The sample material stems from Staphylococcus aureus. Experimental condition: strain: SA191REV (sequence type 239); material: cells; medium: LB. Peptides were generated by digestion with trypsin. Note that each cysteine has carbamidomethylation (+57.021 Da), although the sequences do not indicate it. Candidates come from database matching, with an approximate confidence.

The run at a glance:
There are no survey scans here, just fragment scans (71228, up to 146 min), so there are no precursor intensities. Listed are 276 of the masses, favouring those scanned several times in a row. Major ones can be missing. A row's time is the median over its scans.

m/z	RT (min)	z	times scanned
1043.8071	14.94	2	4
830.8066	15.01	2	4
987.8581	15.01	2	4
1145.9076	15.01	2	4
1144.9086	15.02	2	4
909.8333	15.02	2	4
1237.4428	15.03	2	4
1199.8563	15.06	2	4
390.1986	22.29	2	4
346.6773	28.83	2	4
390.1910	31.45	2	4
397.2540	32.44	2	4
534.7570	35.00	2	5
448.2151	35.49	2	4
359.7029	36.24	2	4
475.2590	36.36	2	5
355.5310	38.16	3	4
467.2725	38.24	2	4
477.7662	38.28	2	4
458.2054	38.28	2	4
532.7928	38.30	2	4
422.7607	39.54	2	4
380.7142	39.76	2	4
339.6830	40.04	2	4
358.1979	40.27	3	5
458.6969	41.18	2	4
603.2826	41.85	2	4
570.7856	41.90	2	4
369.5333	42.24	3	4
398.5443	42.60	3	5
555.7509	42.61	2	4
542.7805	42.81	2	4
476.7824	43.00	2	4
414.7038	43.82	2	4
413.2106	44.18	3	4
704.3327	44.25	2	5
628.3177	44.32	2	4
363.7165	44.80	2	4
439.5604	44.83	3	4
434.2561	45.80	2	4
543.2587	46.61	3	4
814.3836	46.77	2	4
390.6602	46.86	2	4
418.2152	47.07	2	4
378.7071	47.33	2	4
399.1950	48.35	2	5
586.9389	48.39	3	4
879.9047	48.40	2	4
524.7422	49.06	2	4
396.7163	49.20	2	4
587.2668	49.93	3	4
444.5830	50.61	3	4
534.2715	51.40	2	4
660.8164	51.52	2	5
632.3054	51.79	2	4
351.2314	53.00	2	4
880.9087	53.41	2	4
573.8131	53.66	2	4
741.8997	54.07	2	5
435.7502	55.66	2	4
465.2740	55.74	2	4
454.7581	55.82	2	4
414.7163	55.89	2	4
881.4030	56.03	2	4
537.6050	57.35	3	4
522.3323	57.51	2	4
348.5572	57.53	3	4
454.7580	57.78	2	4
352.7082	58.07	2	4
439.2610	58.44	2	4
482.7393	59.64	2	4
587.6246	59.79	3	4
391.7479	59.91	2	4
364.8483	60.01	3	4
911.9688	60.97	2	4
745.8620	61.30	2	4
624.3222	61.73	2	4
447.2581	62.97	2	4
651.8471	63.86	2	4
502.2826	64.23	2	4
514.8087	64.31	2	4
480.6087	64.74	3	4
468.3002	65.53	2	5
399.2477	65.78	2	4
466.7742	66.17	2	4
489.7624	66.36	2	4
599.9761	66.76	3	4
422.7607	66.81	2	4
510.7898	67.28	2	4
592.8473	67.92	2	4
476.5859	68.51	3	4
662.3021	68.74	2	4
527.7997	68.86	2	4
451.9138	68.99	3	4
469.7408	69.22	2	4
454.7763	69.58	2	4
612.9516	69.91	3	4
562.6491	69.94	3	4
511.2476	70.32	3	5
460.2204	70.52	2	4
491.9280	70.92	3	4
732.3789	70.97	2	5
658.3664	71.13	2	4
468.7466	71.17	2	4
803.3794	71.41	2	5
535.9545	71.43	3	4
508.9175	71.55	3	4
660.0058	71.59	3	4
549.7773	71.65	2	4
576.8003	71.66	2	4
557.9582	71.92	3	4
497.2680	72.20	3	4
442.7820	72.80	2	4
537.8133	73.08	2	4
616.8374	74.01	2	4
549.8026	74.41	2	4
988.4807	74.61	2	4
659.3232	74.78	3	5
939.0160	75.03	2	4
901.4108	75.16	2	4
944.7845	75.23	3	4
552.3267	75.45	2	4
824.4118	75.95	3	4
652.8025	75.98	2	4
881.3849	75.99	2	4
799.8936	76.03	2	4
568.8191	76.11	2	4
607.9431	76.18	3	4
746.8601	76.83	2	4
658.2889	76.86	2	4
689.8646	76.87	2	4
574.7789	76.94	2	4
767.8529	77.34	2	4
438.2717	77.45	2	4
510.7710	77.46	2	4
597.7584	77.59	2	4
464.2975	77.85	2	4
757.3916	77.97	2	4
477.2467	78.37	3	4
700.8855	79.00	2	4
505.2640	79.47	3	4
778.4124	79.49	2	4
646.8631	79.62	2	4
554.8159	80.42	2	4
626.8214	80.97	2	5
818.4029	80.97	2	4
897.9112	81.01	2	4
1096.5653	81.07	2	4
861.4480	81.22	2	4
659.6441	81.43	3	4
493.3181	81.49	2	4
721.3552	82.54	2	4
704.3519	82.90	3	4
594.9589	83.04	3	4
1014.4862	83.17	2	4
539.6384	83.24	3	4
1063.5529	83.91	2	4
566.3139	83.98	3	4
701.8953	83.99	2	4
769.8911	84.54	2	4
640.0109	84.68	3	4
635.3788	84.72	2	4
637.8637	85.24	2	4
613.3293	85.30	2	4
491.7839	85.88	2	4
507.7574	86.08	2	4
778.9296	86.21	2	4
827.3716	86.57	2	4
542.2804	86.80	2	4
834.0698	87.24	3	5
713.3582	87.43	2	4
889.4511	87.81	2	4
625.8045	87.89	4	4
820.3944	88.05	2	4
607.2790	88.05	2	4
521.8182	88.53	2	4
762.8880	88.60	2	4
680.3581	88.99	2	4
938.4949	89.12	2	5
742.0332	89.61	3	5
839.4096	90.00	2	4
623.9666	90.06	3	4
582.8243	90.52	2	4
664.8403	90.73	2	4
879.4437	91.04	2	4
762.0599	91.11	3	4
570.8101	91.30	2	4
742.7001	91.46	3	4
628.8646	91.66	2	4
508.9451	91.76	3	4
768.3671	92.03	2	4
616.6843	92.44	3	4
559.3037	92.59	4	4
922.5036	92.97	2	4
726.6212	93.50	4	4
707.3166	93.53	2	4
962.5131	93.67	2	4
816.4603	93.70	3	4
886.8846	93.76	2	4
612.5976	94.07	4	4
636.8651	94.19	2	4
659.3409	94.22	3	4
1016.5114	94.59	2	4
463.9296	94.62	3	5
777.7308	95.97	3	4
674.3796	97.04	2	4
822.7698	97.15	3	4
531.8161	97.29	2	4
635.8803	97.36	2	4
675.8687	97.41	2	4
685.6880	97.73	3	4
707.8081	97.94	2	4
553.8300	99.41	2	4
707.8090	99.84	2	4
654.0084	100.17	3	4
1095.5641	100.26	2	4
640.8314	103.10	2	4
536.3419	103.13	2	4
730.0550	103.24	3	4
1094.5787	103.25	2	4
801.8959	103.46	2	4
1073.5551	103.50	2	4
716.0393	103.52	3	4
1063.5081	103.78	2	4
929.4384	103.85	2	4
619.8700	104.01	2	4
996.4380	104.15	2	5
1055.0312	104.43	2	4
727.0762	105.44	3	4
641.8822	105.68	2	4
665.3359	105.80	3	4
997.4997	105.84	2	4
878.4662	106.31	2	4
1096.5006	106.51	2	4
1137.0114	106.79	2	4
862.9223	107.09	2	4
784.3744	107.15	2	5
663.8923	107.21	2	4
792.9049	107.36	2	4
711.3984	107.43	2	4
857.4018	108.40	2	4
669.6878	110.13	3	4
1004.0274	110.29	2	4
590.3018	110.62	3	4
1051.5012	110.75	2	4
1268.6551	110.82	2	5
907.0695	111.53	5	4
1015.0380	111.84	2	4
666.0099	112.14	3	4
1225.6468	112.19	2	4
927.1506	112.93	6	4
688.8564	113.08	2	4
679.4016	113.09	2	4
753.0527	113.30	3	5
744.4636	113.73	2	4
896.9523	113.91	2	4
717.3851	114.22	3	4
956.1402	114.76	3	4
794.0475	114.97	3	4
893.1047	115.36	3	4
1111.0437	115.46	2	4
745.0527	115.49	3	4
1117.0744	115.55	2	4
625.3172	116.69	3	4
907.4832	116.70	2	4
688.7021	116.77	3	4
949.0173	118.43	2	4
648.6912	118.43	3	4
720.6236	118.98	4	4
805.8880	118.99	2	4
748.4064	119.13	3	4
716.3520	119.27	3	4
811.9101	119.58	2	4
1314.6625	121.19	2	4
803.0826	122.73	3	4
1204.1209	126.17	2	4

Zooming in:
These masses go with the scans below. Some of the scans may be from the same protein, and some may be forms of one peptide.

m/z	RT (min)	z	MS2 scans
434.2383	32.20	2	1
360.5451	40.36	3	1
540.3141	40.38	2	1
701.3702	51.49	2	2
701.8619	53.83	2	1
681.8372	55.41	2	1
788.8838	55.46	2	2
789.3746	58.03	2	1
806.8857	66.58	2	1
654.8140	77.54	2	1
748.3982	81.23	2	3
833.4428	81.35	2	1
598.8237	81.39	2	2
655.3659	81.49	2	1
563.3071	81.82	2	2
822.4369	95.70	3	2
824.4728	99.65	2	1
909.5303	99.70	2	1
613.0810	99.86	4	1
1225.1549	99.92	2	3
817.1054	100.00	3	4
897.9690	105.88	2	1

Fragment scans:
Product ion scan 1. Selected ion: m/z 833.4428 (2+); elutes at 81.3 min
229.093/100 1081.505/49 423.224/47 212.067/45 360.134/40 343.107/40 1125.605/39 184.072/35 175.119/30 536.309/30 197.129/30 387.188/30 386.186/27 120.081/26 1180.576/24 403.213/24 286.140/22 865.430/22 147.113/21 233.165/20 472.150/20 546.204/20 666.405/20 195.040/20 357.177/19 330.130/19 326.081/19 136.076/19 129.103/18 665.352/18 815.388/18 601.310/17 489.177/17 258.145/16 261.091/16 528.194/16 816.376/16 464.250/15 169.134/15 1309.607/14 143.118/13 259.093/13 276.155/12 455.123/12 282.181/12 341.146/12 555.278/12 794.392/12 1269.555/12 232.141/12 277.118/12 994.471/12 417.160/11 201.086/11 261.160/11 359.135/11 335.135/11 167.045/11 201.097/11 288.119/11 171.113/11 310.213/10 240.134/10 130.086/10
Match: GIDALAPALGSVHGPYK
ID confidence: favoured, 75%
From: Fructose-bisphosphate aldolase (fba, P67477), if the peptide is right
Fragment matches: 129.103 y1-H2O; 130.086 y1-NH3; 136.076 Y immonium; 143.118 a2; 147.113 y1; 171.113 b2; 258.145 a3; 286.140 b3; 357.177 b4; 464.250 y4; 601.310 y5; 1125.605 y11

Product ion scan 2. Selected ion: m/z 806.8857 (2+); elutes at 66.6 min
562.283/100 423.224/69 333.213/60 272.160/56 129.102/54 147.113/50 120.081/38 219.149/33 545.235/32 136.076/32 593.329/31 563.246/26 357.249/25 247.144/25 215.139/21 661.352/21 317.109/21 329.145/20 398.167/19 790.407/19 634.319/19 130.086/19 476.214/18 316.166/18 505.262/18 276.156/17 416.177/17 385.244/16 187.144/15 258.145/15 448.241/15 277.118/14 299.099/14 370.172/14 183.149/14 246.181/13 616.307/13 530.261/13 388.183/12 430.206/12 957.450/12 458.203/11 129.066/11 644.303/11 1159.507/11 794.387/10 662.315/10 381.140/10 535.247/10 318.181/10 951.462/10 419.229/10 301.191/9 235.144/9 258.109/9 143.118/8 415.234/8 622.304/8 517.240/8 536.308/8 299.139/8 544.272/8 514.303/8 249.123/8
Match: GAEYQLSEISSDSVK
ID confidence: secure, 99%
From: Regulatory protein YycH-like domain-containing protein (GO651_07480, A0A6B0D9E0)
Fragment matches: 129.066 b2; 129.102 y1-H2O; 130.086 y1-NH3; 136.076 Y immonium; 147.113 y1; 246.181 y2; 258.109 b3; 333.213 y3; 448.241 y4; 622.304 y6; 634.319 a6; 644.303 b6-H2O; 662.315 b6; 951.462 y9

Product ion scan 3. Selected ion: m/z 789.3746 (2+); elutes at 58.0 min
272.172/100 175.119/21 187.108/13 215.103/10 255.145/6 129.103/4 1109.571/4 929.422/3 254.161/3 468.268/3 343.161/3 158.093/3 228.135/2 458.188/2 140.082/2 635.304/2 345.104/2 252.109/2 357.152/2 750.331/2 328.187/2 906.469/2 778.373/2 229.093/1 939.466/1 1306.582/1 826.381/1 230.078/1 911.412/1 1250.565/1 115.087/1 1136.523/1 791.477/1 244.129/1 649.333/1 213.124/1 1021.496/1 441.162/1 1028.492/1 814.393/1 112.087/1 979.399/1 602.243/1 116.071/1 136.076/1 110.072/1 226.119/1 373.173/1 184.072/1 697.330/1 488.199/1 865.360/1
Match: DVLNN[Deamidated]DKEVYDPR
ID confidence: probable, 95%
From: Fructose-bisphosphate aldolase (fba, P67477)
Fragment matches: 112.087 R-NH3 immonium; 136.076 Y immonium; 158.093 y1-NH3; 175.119 y1; 187.108 a2; 215.103 b2; 228.135 internal LN; 230.078 internal NN[Deamidated]; 244.129 internal DK; 254.161 y2-H2O; 255.145 y2-NH3; 272.172 y2; 328.187 b3; 343.161 internal LNN[Deamidated]; 345.104 internal NN[Deamidated]D; 373.173 internal DKE; 458.188 internal LNN[Deamidated]D; 488.199 internal N[Deamidated]DKE; 649.333 y5; 778.373 y6; 906.469 y7; 911.412 b8-H2O; 929.422 b8; 1021.496 y8; 1028.492 b9; 1136.523 y9; 1250.565 y10; 1306.582 b11

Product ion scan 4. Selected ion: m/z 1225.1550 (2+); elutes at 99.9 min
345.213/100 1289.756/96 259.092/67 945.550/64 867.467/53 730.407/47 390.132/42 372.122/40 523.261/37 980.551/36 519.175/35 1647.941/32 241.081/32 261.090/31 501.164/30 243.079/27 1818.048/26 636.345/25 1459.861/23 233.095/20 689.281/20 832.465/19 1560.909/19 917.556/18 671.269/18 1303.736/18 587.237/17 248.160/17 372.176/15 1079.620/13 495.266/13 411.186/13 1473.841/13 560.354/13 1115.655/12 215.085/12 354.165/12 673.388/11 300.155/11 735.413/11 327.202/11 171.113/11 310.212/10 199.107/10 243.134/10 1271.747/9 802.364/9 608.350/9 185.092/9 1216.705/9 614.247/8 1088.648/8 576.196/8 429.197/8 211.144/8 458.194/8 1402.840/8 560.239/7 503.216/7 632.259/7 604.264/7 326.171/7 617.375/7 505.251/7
Match: EMEEIGLSTGLPLVLHGGTGIPTK
ID confidence: secure, 99%
From: Fructose-bisphosphate aldolase (fba, P67477)
Fragment matches: 171.113 internal IG; 199.107 internal PT; 211.144 internal LP; 233.095 a2; 241.081 internal EE-H2O; 243.079 b2-H2O; 243.134 internal EI; 248.160 y2; 259.092 internal EE; 261.090 b2; 300.155 internal EIG; 310.212 internal PLV; 327.202 y3-H2O; 345.213 y3; 354.165 internal EEI-H2O; 372.122 b3-H2O; 372.176 internal EEI; 390.132 b3; 429.197 internal EEIG; 501.164 b4-H2O; 503.216 internal MEEI; 519.175 b4; 560.354 internal PLVLH; 604.264 a5; 614.247 b5-H2O; 617.375 internal PLVLHG; 632.259 b5; 671.269 b6-H2O; 673.388 y7; 689.281 b6; 730.407 y8; 802.364 b7; 867.467 y9; 980.551 y10; 1079.620 y11; 1271.747 y13-H2O; 1289.756 y13; 1402.840 y14; 1459.861 y15; 1560.909 y16; 1647.941 y17; 1818.048 y19

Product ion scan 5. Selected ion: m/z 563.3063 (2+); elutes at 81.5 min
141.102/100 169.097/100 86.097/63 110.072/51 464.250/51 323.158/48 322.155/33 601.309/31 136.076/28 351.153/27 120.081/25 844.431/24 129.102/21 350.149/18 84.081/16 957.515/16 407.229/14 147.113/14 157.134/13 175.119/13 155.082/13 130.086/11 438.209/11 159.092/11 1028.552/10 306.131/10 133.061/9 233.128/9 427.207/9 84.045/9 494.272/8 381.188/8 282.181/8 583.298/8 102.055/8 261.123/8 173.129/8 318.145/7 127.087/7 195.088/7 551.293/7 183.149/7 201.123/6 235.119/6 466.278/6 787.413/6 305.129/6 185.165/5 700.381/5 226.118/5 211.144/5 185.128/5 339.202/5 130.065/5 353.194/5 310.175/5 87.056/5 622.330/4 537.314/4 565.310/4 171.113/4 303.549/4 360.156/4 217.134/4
Match: PALGSVHGPYK
ID confidence: secure, 99%
From: Fructose-bisphosphate aldolase (fba, P67477)
Fragment matches: 84.081 K-NH3 immonium; 86.097 L/I immonium; 110.072 H immonium; 127.087 internal GP-CO; 129.102 y1-H2O; 130.086 y1-NH3; 136.076 Y immonium; 141.102 a2; 147.113 y1; 155.082 internal GP; 157.134 internal AL-CO; 169.097 b2; 171.113 internal LG; 185.128 internal AL; 195.088 internal HG; 233.128 internal PY-CO; 261.123 internal PY; 282.181 b3; 310.175 y2; 318.145 internal GPY; 339.202 b4; 381.188 internal GSVH; 407.229 y3; 464.250 y4; 601.309 y5; 700.381 y6; 787.413 y7; 844.431 y8; 957.515 y9; 1028.552 y10

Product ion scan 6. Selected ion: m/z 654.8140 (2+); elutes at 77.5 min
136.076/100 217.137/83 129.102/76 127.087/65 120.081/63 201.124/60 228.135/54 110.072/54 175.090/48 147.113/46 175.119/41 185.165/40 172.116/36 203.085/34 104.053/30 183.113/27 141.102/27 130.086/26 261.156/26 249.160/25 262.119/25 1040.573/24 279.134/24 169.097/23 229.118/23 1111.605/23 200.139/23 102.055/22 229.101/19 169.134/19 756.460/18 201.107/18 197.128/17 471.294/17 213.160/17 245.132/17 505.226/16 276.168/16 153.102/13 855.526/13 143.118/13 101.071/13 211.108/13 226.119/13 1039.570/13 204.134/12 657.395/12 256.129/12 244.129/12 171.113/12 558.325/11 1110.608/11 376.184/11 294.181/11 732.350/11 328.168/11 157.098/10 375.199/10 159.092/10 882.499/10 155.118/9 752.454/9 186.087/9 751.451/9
Match: AMLNFNIEDNK
ID confidence: secure, 99%
From: Regulatory protein YycH-like domain-containing protein (GO651_07480, A0A6B0D9E0)
Fragment matches: 102.055 E immonium; 104.053 M immonium; 120.081 F immonium; 129.102 y1-H2O; 130.086 y1-NH3; 147.113 y1; 175.090 a2; 203.085 b2; 244.129 y2-NH3; 261.156 y2; 376.184 y3; 505.226 y4; 732.350 y6

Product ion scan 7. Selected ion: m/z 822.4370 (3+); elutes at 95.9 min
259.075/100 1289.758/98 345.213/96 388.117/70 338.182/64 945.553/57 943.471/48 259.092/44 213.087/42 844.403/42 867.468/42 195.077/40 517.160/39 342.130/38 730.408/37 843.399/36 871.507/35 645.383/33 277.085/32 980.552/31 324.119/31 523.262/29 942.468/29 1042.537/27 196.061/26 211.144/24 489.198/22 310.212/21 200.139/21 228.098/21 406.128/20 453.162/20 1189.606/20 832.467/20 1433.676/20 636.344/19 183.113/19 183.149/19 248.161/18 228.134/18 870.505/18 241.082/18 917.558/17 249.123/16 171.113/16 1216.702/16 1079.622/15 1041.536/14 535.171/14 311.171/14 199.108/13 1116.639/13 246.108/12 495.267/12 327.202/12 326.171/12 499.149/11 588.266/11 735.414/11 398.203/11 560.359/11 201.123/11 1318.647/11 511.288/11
Compared with scan 4, the neutral mass is about 15.99 Da heavier. Recurring here: that scan's y2, y3, y8, y9, y10, y11 and y13. Moved by the same mass: that scan's b2 to 277.085, b3 to 406.128, b4 to 535.171.
Match: EM[Oxidation]EEIGLSTGLPLVLHGGTGIPTK
ID confidence: probable, 90%
From: Fructose-bisphosphate aldolase (fba, P67477)
Fragment matches: 213.087 b2-CH4SO; 228.098 internal STG-H2O; 246.108 internal STG; 248.161 y2; 259.075 b2-H2O; 277.085 b2; 310.212 internal PLV; 327.202 y3-H2O; 342.130 b3-CH4SO; 345.213 y3; 388.117 b3-H2O; 406.128 b3; 517.160 b4-H2O; 535.171 b4; 560.359 internal PLVLH; 645.383 y13^2; 730.408 y8; 867.468 y9; 980.552 y10; 1079.622 y11; 1289.758 y13
Looks chimeric with: IPDEFVVGYGLDYR, 2+, precursor 821.91. Ions: 211.144 b2; 326.171 b3; 338.182 y2; 843.399 y7; 942.468 y8; 1041.536 y9

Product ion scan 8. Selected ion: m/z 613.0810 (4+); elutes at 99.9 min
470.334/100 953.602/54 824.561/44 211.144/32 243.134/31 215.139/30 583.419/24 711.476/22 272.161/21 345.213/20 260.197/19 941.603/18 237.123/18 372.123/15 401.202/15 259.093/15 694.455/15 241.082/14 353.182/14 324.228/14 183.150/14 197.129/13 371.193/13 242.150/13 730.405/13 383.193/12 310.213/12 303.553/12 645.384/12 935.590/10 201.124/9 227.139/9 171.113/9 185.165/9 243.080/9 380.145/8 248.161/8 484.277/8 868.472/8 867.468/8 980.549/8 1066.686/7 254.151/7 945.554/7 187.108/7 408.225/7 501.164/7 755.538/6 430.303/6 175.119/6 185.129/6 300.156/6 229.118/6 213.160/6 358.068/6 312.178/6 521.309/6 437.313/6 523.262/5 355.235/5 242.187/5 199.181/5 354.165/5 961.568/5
The same neutral mass as scan 4, at another charge and at about the same time. Recurring here: that scan's y2, y3, y8, y9 and y10.
Match: EMEEIGLSTGLPLVLHGGTGIPTK
ID confidence: probable, 90%
From: Fructose-bisphosphate aldolase (fba, P67477)
Fragment matches: 243.080 b2-H2O; 248.161 y2; 345.213 y3; 372.123 b3-H2O; 501.164 b4-H2O; 645.384 y13^2; 730.405 y8; 867.468 y9; 868.472 y9 iso1; 980.549 y10

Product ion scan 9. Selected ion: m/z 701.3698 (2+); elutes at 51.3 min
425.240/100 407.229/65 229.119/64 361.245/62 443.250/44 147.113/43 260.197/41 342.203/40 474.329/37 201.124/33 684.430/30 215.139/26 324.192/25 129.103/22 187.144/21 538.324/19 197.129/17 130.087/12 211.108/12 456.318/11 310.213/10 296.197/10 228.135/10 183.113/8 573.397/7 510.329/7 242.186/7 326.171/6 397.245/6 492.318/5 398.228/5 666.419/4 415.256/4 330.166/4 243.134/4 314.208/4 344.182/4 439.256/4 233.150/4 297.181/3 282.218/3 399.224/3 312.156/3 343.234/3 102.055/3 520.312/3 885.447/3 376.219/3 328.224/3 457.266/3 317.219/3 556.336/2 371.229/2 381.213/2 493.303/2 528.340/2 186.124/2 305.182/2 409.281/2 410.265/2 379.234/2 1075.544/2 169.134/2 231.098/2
Match: INVNTENQIASAK
ID confidence: probable, 90%
From: Fructose-bisphosphate aldolase (fba, P67477)
Fragment matches: 102.055 E immonium; 129.103 y1-H2O; 130.087 y1-NH3; 147.113 y1; 201.124 y2-NH3; 211.108 b2-NH3; 228.135 b2; 305.182 y3; 376.219 y4; 1075.544 y10

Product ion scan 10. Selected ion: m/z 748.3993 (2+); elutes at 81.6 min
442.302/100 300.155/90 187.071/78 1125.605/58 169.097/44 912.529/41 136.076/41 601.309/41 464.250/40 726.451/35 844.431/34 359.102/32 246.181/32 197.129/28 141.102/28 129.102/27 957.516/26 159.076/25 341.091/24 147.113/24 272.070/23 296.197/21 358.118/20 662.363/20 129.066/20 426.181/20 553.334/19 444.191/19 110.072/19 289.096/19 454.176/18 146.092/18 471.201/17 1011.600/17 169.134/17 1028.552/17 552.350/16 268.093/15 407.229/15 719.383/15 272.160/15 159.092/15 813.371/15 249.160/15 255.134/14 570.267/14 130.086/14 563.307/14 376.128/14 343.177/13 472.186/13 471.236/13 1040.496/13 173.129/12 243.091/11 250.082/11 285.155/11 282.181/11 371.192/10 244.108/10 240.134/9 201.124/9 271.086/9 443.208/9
Against scan 5, this peptide measures about 370.19 Da heavier. Recurring here: that scan's y1, y3, y4, y5, y8, y9 and y10.
Match: DALAPALGSVHGPYK
ID confidence: secure, 99%
From: Fructose-bisphosphate aldolase (fba, P67477)
Fragment matches: 110.072 H immonium; 129.102 y1-H2O; 130.086 y1-NH3; 136.076 Y immonium; 147.113 y1; 159.076 a2; 187.071 b2; 240.134 internal APA; 272.160 a3; 282.181 internal LAP; 300.155 b3; 371.192 b4; 407.229 y3; 464.250 y4; 563.307 y11^2; 601.309 y5; 844.431 y8; 957.516 y9; 1028.552 y10; 1125.605 y11

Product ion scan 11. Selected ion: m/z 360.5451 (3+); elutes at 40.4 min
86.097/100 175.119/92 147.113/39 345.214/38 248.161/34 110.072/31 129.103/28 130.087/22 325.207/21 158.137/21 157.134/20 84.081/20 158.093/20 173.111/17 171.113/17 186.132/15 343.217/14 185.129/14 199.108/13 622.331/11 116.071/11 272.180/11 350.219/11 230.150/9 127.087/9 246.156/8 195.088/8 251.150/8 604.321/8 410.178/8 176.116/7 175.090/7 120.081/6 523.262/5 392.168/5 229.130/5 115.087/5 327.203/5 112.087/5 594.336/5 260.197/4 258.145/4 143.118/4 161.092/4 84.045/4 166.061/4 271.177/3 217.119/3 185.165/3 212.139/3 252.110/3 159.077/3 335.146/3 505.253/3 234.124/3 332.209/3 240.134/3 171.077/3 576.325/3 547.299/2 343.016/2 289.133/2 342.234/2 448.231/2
Match: VLHGGTGIPTK
ID confidence: secure, 99%
From: Fructose-bisphosphate aldolase (fba, P67477)
Fragment matches: 84.081 K-NH3 immonium; 86.097 L/I immonium; 110.072 H immonium; 116.071 y2-NH3^2; 129.103 y1-H2O; 130.087 y1-NH3; 143.118 internal GI-CO; 147.113 y1; 159.077 internal GT; 171.113 internal GI; 173.111 y3^2; 185.165 a2; 195.088 internal HG; 199.108 internal PT; 230.150 y2-H2O; 248.161 y2; 251.150 internal LH; 252.110 internal HGG; 327.203 y3-H2O; 332.209 b3-H2O; 345.214 y3; 350.219 b3; 547.299 b6-H2O; 594.336 a7; 604.321 b7-H2O; 622.331 b7

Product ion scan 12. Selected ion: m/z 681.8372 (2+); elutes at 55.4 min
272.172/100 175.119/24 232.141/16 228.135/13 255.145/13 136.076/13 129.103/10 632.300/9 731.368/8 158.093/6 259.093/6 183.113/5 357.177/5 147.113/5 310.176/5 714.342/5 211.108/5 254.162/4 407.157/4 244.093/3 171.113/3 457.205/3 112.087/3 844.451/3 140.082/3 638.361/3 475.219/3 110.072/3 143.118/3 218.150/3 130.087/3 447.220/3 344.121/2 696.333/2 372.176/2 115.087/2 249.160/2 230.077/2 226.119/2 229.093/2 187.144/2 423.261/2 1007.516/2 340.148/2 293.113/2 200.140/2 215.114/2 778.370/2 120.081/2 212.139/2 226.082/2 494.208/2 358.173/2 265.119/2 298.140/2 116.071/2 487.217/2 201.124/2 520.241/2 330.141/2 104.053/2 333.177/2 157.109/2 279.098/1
Against scan 3, the neutral mass is about 215.07 Da lighter. The peaks in common include that scan's y1, y2 and y6. Moved by the same mass: scan 3's b8 to 714.342 (b6 here).
Match: LNNDKEVYDPR
ID confidence: secure, 99%
From: Fructose-bisphosphate aldolase (fba, P67477)
Fragment matches: 112.087 R-NH3 immonium; 136.076 Y immonium; 157.109 y1-H2O; 158.093 y1-NH3; 175.119 y1; 200.140 a2; 211.108 b2-NH3; 228.135 b2; 229.093 internal NN; 230.077 internal ND; 254.162 y2-H2O; 255.145 y2-NH3; 272.172 y2; 279.098 internal YD; 344.121 internal NND; 358.173 internal NDK; 457.205 b4; 475.219 internal VYDP; 487.217 internal NDKE; 632.300 y5-NH3; 696.333 b6-H2O; 714.342 b6; 778.370 y6

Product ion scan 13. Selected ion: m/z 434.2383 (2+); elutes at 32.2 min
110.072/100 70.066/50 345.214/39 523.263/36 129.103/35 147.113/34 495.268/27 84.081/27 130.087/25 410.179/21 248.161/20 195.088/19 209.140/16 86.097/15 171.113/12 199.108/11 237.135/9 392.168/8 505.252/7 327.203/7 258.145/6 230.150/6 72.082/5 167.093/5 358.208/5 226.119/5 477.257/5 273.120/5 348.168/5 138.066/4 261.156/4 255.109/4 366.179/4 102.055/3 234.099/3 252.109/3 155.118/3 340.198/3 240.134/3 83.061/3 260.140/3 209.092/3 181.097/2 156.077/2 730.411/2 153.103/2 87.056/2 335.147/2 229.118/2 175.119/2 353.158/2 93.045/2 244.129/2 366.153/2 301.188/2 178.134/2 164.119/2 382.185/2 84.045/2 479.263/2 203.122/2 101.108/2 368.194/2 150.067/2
Against scan 11, the neutral mass is about 212.15 Da lighter. Shared peaks include that scan's y1, y2 and y3. Moved by the same mass: scan 11's b7 to 410.179 (b5 here).
Match: HGGTGIPTK
ID confidence: secure, 99%
From: Fructose-bisphosphate aldolase (fba, P67477)
Fragment matches: 70.066 P immonium; 84.081 K-NH3 immonium; 86.097 L/I immonium; 101.108 K immonium; 110.072 H immonium; 129.103 y1-H2O; 130.087 y1-NH3; 147.113 y1; 167.093 a2; 171.113 internal GI; 181.097 internal PT-H2O; 195.088 b2; 199.108 internal PT; 230.150 y2-H2O; 234.099 b3-H2O; 248.161 y2; 252.109 b3; 273.120 internal GGTG; 327.203 y3-H2O; 335.147 b4-H2O; 345.214 y3; 353.158 b4; 382.185 a5; 392.168 b5-H2O; 410.179 b5; 495.268 a6; 505.252 b6-H2O; 523.263 b6; 730.411 y8

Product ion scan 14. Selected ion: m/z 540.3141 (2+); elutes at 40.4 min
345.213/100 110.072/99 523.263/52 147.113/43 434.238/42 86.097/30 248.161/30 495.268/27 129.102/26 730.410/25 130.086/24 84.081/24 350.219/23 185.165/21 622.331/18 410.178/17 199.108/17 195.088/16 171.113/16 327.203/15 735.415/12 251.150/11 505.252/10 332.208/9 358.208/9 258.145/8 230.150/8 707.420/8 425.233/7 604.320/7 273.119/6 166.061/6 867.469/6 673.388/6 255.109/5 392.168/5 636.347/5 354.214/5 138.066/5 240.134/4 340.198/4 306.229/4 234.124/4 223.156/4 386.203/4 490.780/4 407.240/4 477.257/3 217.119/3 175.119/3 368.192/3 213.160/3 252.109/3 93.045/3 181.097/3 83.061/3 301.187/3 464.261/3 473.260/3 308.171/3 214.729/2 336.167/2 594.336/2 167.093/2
The same neutral mass as scan 11, at another charge and at about the same time. Recurring here: that scan's b3, b7, y1, y2 and y3.
Match: VLHGGTGIPTK
ID confidence: secure, 99%
From: Fructose-bisphosphate aldolase (fba, P67477)
Fragment matches: 84.081 K-NH3 immonium; 86.097 L/I immonium; 110.072 H immonium; 129.102 y1-H2O; 130.086 y1-NH3; 147.113 y1; 167.093 internal HG-CO; 171.113 internal GI; 181.097 internal PT-H2O; 185.165 a2; 195.088 internal HG; 199.108 internal PT; 213.160 b2; 223.156 internal LH-CO; 230.150 y2-H2O; 248.161 y2; 251.150 internal LH; 252.109 internal HGG; 273.119 internal GGTG; 308.171 internal LHG; 327.203 y3-H2O; 332.208 b3-H2O; 345.213 y3; 350.219 b3; 407.240 b4; 425.233 y9-H2O^2; 434.238 y9^2; 464.261 b5; 490.780 y10^2; 594.336 a7; 604.320 b7-H2O; 622.331 b7; 673.388 y7; 707.420 a8; 730.410 y8; 735.415 b8; 867.469 y9

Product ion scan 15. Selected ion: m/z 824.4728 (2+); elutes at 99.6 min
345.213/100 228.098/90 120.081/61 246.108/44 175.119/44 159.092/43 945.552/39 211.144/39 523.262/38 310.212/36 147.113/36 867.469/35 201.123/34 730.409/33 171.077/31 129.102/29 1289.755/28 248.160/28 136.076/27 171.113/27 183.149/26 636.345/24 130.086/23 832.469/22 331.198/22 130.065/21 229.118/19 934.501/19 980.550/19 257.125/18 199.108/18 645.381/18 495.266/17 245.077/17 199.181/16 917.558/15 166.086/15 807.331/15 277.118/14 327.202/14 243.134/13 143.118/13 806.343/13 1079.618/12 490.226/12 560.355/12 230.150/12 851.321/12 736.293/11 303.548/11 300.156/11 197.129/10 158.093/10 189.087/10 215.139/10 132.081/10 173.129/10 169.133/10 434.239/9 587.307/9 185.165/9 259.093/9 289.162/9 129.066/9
Against scan 14, the neutral mass is about 568.32 Da heavier. The peaks in common include scan 14's y1, y2, y3, y8, y9 and y9^2.
Match: STGLPLVLHGGTGIPTK
ID confidence: secure, 99%
From: Fructose-bisphosphate aldolase (fba, P67477)
Fragment matches: 129.102 y1-H2O; 130.086 y1-NH3; 147.113 y1; 171.077 b2-H2O; 189.087 b2; 228.098 b3-H2O; 230.150 y2-H2O; 246.108 b3; 248.160 y2; 310.212 internal PLV; 327.202 y3-H2O; 345.213 y3; 434.239 y9^2; 560.355 internal PLVLH; 645.381 y13^2; 730.409 y8; 867.469 y9; 980.550 y10; 1079.618 y11; 1289.755 y13

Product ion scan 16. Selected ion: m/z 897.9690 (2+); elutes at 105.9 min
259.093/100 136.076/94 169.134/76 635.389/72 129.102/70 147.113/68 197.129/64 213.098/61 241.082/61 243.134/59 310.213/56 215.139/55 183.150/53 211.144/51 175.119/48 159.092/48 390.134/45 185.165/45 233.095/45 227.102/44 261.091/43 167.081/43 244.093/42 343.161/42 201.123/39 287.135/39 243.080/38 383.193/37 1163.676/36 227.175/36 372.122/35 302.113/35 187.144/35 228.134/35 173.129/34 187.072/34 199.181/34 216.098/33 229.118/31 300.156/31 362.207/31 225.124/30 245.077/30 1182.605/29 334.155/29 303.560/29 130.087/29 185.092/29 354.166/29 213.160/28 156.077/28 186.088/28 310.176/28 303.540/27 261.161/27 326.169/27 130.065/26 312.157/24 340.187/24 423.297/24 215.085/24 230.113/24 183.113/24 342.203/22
Relative to scan 4, this peptide measures about 654.37 Da lighter. Recurring here: scan 4's b2 and b3. Shifted by that mass: scan 4's y9 to 213.098 (y2 here), y13 to 635.389 (y6 here), y19 to 1163.676 (y12 here).
Match: EMEEIGLSTGLPLVLHG
ID confidence: favoured, 80%
From: Fructose-bisphosphate aldolase (fba, P67477), if the peptide is right
Fragment matches: 213.098 y2; 233.095 a2; 243.080 b2-H2O; 261.091 b2; 372.122 b3-H2O; 390.134 b3; 635.389 y6; 1163.676 y12

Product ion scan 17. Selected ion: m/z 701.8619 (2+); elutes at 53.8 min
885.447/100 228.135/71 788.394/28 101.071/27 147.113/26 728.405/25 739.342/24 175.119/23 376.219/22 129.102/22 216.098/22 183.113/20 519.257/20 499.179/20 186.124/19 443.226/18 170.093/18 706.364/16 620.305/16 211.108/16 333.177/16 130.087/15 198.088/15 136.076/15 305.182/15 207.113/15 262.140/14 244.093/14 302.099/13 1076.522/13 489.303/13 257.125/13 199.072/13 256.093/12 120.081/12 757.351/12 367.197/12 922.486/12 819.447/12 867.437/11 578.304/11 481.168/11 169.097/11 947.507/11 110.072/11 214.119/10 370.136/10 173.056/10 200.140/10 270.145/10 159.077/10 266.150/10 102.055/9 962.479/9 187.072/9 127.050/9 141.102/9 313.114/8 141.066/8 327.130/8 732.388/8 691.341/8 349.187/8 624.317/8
Against scan 9, the neutral mass is about 0.98 Da heavier. The peaks in common include scan 9's b2, y1, y3 and y4. Shifted by that mass: scan 9's y10 to 1076.522.
Match: INVNTEN[Deamidated]QIASAK
ID confidence: favoured, 65%
Alternatives: INVNTENQ[Deamidated]IASAK - outside chance, 30%
These differ only in where the modification sits.
From: Fructose-bisphosphate aldolase (fba, P67477)
Fragment matches (best match): 101.071 Q immonium; 102.055 E immonium; 129.102 y1-H2O; 130.087 y1-NH3; 147.113 y1; 200.140 a2; 211.108 b2-NH3; 228.135 b2; 305.182 y3; 376.219 y4; 489.303 y5; 732.388 y7; 962.479 y9; 1076.522 y10

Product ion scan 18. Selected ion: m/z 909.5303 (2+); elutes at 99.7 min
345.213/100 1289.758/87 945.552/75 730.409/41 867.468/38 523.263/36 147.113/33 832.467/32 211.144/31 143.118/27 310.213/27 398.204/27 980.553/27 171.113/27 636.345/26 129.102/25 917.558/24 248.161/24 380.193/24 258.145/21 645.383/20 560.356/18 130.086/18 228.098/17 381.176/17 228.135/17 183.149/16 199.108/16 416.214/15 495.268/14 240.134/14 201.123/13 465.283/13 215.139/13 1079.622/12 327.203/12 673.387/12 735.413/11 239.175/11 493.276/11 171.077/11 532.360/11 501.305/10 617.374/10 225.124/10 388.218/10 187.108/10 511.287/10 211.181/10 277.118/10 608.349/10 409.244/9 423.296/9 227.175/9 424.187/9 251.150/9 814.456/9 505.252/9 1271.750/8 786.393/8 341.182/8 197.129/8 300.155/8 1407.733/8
Relative to scan 15, this peptide measures about 170.12 Da heavier. The peaks in common include scan 15's y2, y3, y8, y9, y10, y11, y13 and y13^2. Moved by the same mass: scan 15's b3 to 416.214 (b5 here).
Match: GLSTGLPLVLHGGTGIPTK
ID confidence: secure, 99%
From: Fructose-bisphosphate aldolase (fba, P67477)
Fragment matches: 129.102 y1-H2O; 130.086 y1-NH3; 143.118 a2; 147.113 y1; 171.113 b2; 183.149 internal LP-CO; 199.108 internal PT; 201.123 internal LS; 211.144 internal LP; 240.134 b3-H2O; 248.161 y2; 251.150 internal LH; 258.145 b3; 310.213 internal PLV; 327.203 y3-H2O; 341.182 b4-H2O; 345.213 y3; 388.218 a5; 398.204 b5-H2O; 416.214 b5; 423.296 internal LPLV; 511.287 b6-H2O; 560.356 internal PLVLH; 617.374 internal PLVLHG; 645.383 y13^2; 673.387 y7; 730.409 y8; 867.468 y9; 980.553 y10; 1079.622 y11; 1271.750 y13-H2O; 1289.758 y13

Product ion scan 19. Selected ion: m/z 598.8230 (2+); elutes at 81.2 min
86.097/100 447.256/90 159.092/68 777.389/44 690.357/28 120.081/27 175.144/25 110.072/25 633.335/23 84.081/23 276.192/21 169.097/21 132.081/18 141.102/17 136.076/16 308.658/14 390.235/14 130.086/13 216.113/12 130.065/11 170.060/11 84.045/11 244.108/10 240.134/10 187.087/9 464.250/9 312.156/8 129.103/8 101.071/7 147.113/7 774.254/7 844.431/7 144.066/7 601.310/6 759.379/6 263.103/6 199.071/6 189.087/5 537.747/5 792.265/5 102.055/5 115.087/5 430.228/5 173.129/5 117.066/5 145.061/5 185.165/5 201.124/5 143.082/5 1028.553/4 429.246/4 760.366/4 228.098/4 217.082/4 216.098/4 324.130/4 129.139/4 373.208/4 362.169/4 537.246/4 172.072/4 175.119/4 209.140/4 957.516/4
Against scan 5, this peptide measures about 71.03 Da heavier. Shared peaks include that scan's y1, y4, y5, y8, y9 and y10. Moved by the same mass: that scan's b2 to 240.134 (b3 here).
Match: APALGSVHGPYK
ID confidence: favoured, 75%
From: Fructose-bisphosphate aldolase (fba, P67477), if the peptide is right
Fragment matches: 84.081 K-NH3 immonium; 86.097 L/I immonium; 110.072 H immonium; 129.103 y1-H2O; 130.086 y1-NH3; 136.076 Y immonium; 141.102 a2; 147.113 y1; 169.097 b2; 240.134 b3; 464.250 y4; 601.310 y5; 844.431 y8; 957.516 y9; 1028.553 y10

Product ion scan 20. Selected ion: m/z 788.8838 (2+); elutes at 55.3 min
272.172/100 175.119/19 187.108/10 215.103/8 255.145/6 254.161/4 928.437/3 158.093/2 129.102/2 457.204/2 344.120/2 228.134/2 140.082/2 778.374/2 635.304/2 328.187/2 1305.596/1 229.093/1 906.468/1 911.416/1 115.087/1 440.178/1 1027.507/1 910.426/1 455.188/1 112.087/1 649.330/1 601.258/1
Against scan 3, this peptide measures about 0.98 Da lighter. Shared peaks include scan 3's b2, b3, y1, y2, y5, y6 and y7. Moved by the same mass: that scan's b8 to 928.437, b9 to 1027.507, b11 to 1305.596.
Match: DVLNNDKEVYDPR
ID confidence: secure, 99%
From: Fructose-bisphosphate aldolase (fba, P67477)
Fragment matches: 112.087 R-NH3 immonium; 158.093 y1-NH3; 175.119 y1; 187.108 a2; 215.103 b2; 228.134 internal LN; 229.093 internal NN; 254.161 y2-H2O; 255.145 y2-NH3; 272.172 y2; 328.187 b3; 344.120 internal NND; 457.204 internal LNND; 649.330 y5; 778.374 y6; 906.468 y7; 910.426 b8-H2O; 911.416 b8-NH3; 928.437 b8; 1027.507 b9; 1305.596 b11

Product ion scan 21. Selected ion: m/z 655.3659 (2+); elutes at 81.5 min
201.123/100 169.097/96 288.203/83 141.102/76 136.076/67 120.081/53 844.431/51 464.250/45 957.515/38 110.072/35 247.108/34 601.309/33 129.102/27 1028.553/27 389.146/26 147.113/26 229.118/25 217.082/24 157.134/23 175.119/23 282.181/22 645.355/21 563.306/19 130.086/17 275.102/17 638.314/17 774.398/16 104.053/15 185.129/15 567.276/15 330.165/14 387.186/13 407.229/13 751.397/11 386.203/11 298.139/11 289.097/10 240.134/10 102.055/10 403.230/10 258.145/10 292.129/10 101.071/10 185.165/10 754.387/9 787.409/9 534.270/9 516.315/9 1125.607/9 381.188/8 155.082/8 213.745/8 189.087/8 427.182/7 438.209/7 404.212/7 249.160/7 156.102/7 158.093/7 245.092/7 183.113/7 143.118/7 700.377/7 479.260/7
Relative to scan 5, this peptide measures about 184.12 Da heavier. Recurring here: that scan's y3, y4, y5, y6, y7, y8, y9 and y10.
Match: LAPALGSVHGPYK
ID confidence: secure, 99%
From: Fructose-bisphosphate aldolase (fba, P67477)
Fragment matches: 110.072 H immonium; 129.102 y1-H2O; 130.086 y1-NH3; 136.076 Y immonium; 147.113 y1; 157.134 a2; 185.129 b2; 240.134 internal APA; 258.145 internal LGS; 282.181 b3; 381.188 internal GSVH; 407.229 y3; 464.250 y4; 479.260 y9^2; 563.306 y11^2; 601.309 y5; 700.377 y6; 787.409 y7; 844.431 y8; 957.515 y9; 1028.553 y10; 1125.607 y11

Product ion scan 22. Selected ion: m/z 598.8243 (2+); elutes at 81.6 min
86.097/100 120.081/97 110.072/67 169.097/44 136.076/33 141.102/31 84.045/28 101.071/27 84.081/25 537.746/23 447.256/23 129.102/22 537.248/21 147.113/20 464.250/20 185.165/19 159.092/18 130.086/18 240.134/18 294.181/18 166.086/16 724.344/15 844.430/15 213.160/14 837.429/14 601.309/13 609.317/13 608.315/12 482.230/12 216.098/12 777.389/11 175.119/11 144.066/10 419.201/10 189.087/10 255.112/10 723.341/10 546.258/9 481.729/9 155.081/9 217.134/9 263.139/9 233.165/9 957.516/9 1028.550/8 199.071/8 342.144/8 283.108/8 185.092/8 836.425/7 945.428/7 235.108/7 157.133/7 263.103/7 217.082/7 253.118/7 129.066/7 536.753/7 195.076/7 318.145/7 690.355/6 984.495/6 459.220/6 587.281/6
Relative to scan 5, this peptide measures about 71.04 Da heavier. Shared peaks include scan 5's y1, y4, y5, y8, y9 and y10. Moved by the same mass: that scan's b2 to 240.134 (b3 here).
Match: APALGSVHGPYK
ID confidence: secure, 99%
From: Fructose-bisphosphate aldolase (fba, P67477)
Fragment matches: 84.081 K-NH3 immonium; 86.097 L/I immonium; 110.072 H immonium; 129.102 y1-H2O; 130.086 y1-NH3; 136.076 Y immonium; 141.102 a2; 147.113 y1; 169.097 b2; 240.134 b3; 318.145 internal GPY; 464.250 y4; 601.309 y5; 844.430 y8; 957.516 y9; 1028.550 y10

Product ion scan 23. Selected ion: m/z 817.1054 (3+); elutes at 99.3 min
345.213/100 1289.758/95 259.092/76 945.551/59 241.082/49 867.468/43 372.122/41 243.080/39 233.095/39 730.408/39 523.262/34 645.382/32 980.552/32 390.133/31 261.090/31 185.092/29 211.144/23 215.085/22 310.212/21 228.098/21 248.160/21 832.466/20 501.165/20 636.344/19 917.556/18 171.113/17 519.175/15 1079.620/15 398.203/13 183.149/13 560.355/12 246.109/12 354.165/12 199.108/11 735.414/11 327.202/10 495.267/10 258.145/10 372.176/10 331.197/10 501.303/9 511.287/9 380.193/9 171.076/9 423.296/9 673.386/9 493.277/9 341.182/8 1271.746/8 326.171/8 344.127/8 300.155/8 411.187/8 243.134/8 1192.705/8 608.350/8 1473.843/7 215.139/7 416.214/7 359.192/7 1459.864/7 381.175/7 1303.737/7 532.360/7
Same neutral mass as scan 8, at another charge. Shared peaks include scan 8's y2, y3, y8, y9, y10 and y13^2.
Match: EMEEIGLSTGLPLVLHGGTGIPTK
ID confidence: secure, 99%
From: Fructose-bisphosphate aldolase (fba, P67477)
Fragment matches: 171.113 internal IG; 183.149 internal LP-CO; 199.108 internal PT; 211.144 internal LP; 215.139 internal EI-CO; 228.098 internal STG-H2O; 233.095 a2; 241.082 internal EE-H2O; 243.080 b2-H2O; 243.134 internal EI; 246.109 internal STG; 248.160 y2; 258.145 internal GLS; 259.092 internal EE; 261.090 b2; 300.155 internal EIG; 310.212 internal PLV; 327.202 y3-H2O; 345.213 y3; 354.165 internal EEI-H2O; 359.192 internal GLST; 372.122 b3-H2O; 372.176 internal EEI; 390.133 b3; 423.296 internal LPLV; 501.165 b4-H2O; 519.175 b4; 560.355 internal PLVLH; 645.382 y13^2; 673.386 y7; 730.408 y8; 867.468 y9; 980.552 y10; 1079.620 y11; 1192.705 y12; 1271.746 y13-H2O; 1289.758 y13; 1459.864 y15

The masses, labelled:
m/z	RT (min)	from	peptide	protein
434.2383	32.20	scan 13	HGGTGIPTK	fba
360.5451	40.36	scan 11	VLHGGTGIPTK	fba
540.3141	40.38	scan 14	VLHGGTGIPTK	fba
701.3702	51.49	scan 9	INVNTENQIASAK	fba
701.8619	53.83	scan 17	INVNTEN[Deamidated]QIASAK (site uncertain)	fba
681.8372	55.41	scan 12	LNNDKEVYDPR	fba
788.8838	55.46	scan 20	DVLNNDKEVYDPR	fba
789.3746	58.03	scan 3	DVLNN[Deamidated]DKEVYDPR	fba
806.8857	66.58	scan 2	GAEYQLSEISSDSVK	Regulatory protein YycH-like domain-containing protein (A0A6B0D9E0)
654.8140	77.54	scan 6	AMLNFNIEDNK	Regulatory protein YycH-like domain-containing protein (A0A6B0D9E0)
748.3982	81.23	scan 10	DALAPALGSVHGPYK	fba
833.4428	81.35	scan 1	GIDALAPALGSVHGPYK (uncertain)	fba, if the peptide is right
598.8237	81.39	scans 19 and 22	APALGSVHGPYK	fba
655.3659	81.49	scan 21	LAPALGSVHGPYK	fba
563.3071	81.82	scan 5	PALGSVHGPYK	fba
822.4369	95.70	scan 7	EM[Oxidation]EEIGLSTGLPLVLHGGTGIPTK	fba
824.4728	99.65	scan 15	STGLPLVLHGGTGIPTK	fba
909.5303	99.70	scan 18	GLSTGLPLVLHGGTGIPTK	fba
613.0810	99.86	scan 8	EMEEIGLSTGLPLVLHGGTGIPTK	fba
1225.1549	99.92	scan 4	EMEEIGLSTGLPLVLHGGTGIPTK	fba
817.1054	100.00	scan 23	EMEEIGLSTGLPLVLHGGTGIPTK	fba
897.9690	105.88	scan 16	EMEEIGLSTGLPLVLHG (uncertain)	fba, if the peptide is right

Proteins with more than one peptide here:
- Scans 2 and 6: 2 peptides of Regulatory protein YycH-like domain-containing protein (GO651_07480, A0A6B0D9E0). These scans cover residues 124-138 and 154-164 of its 262 residues.
- Scans 3, 4, 5, 7, 8, 9, 10, 11, 12, 13, 14, 15, 17, 18, 20, 21, 22 and 23: 12 peptides of Fructose-bisphosphate aldolase (fba, P67477). These scans cover residues 171-185, 194-217, 230-242 and 246-258 of its 286 residues. Scans 1, 16 and 19 may belong here too.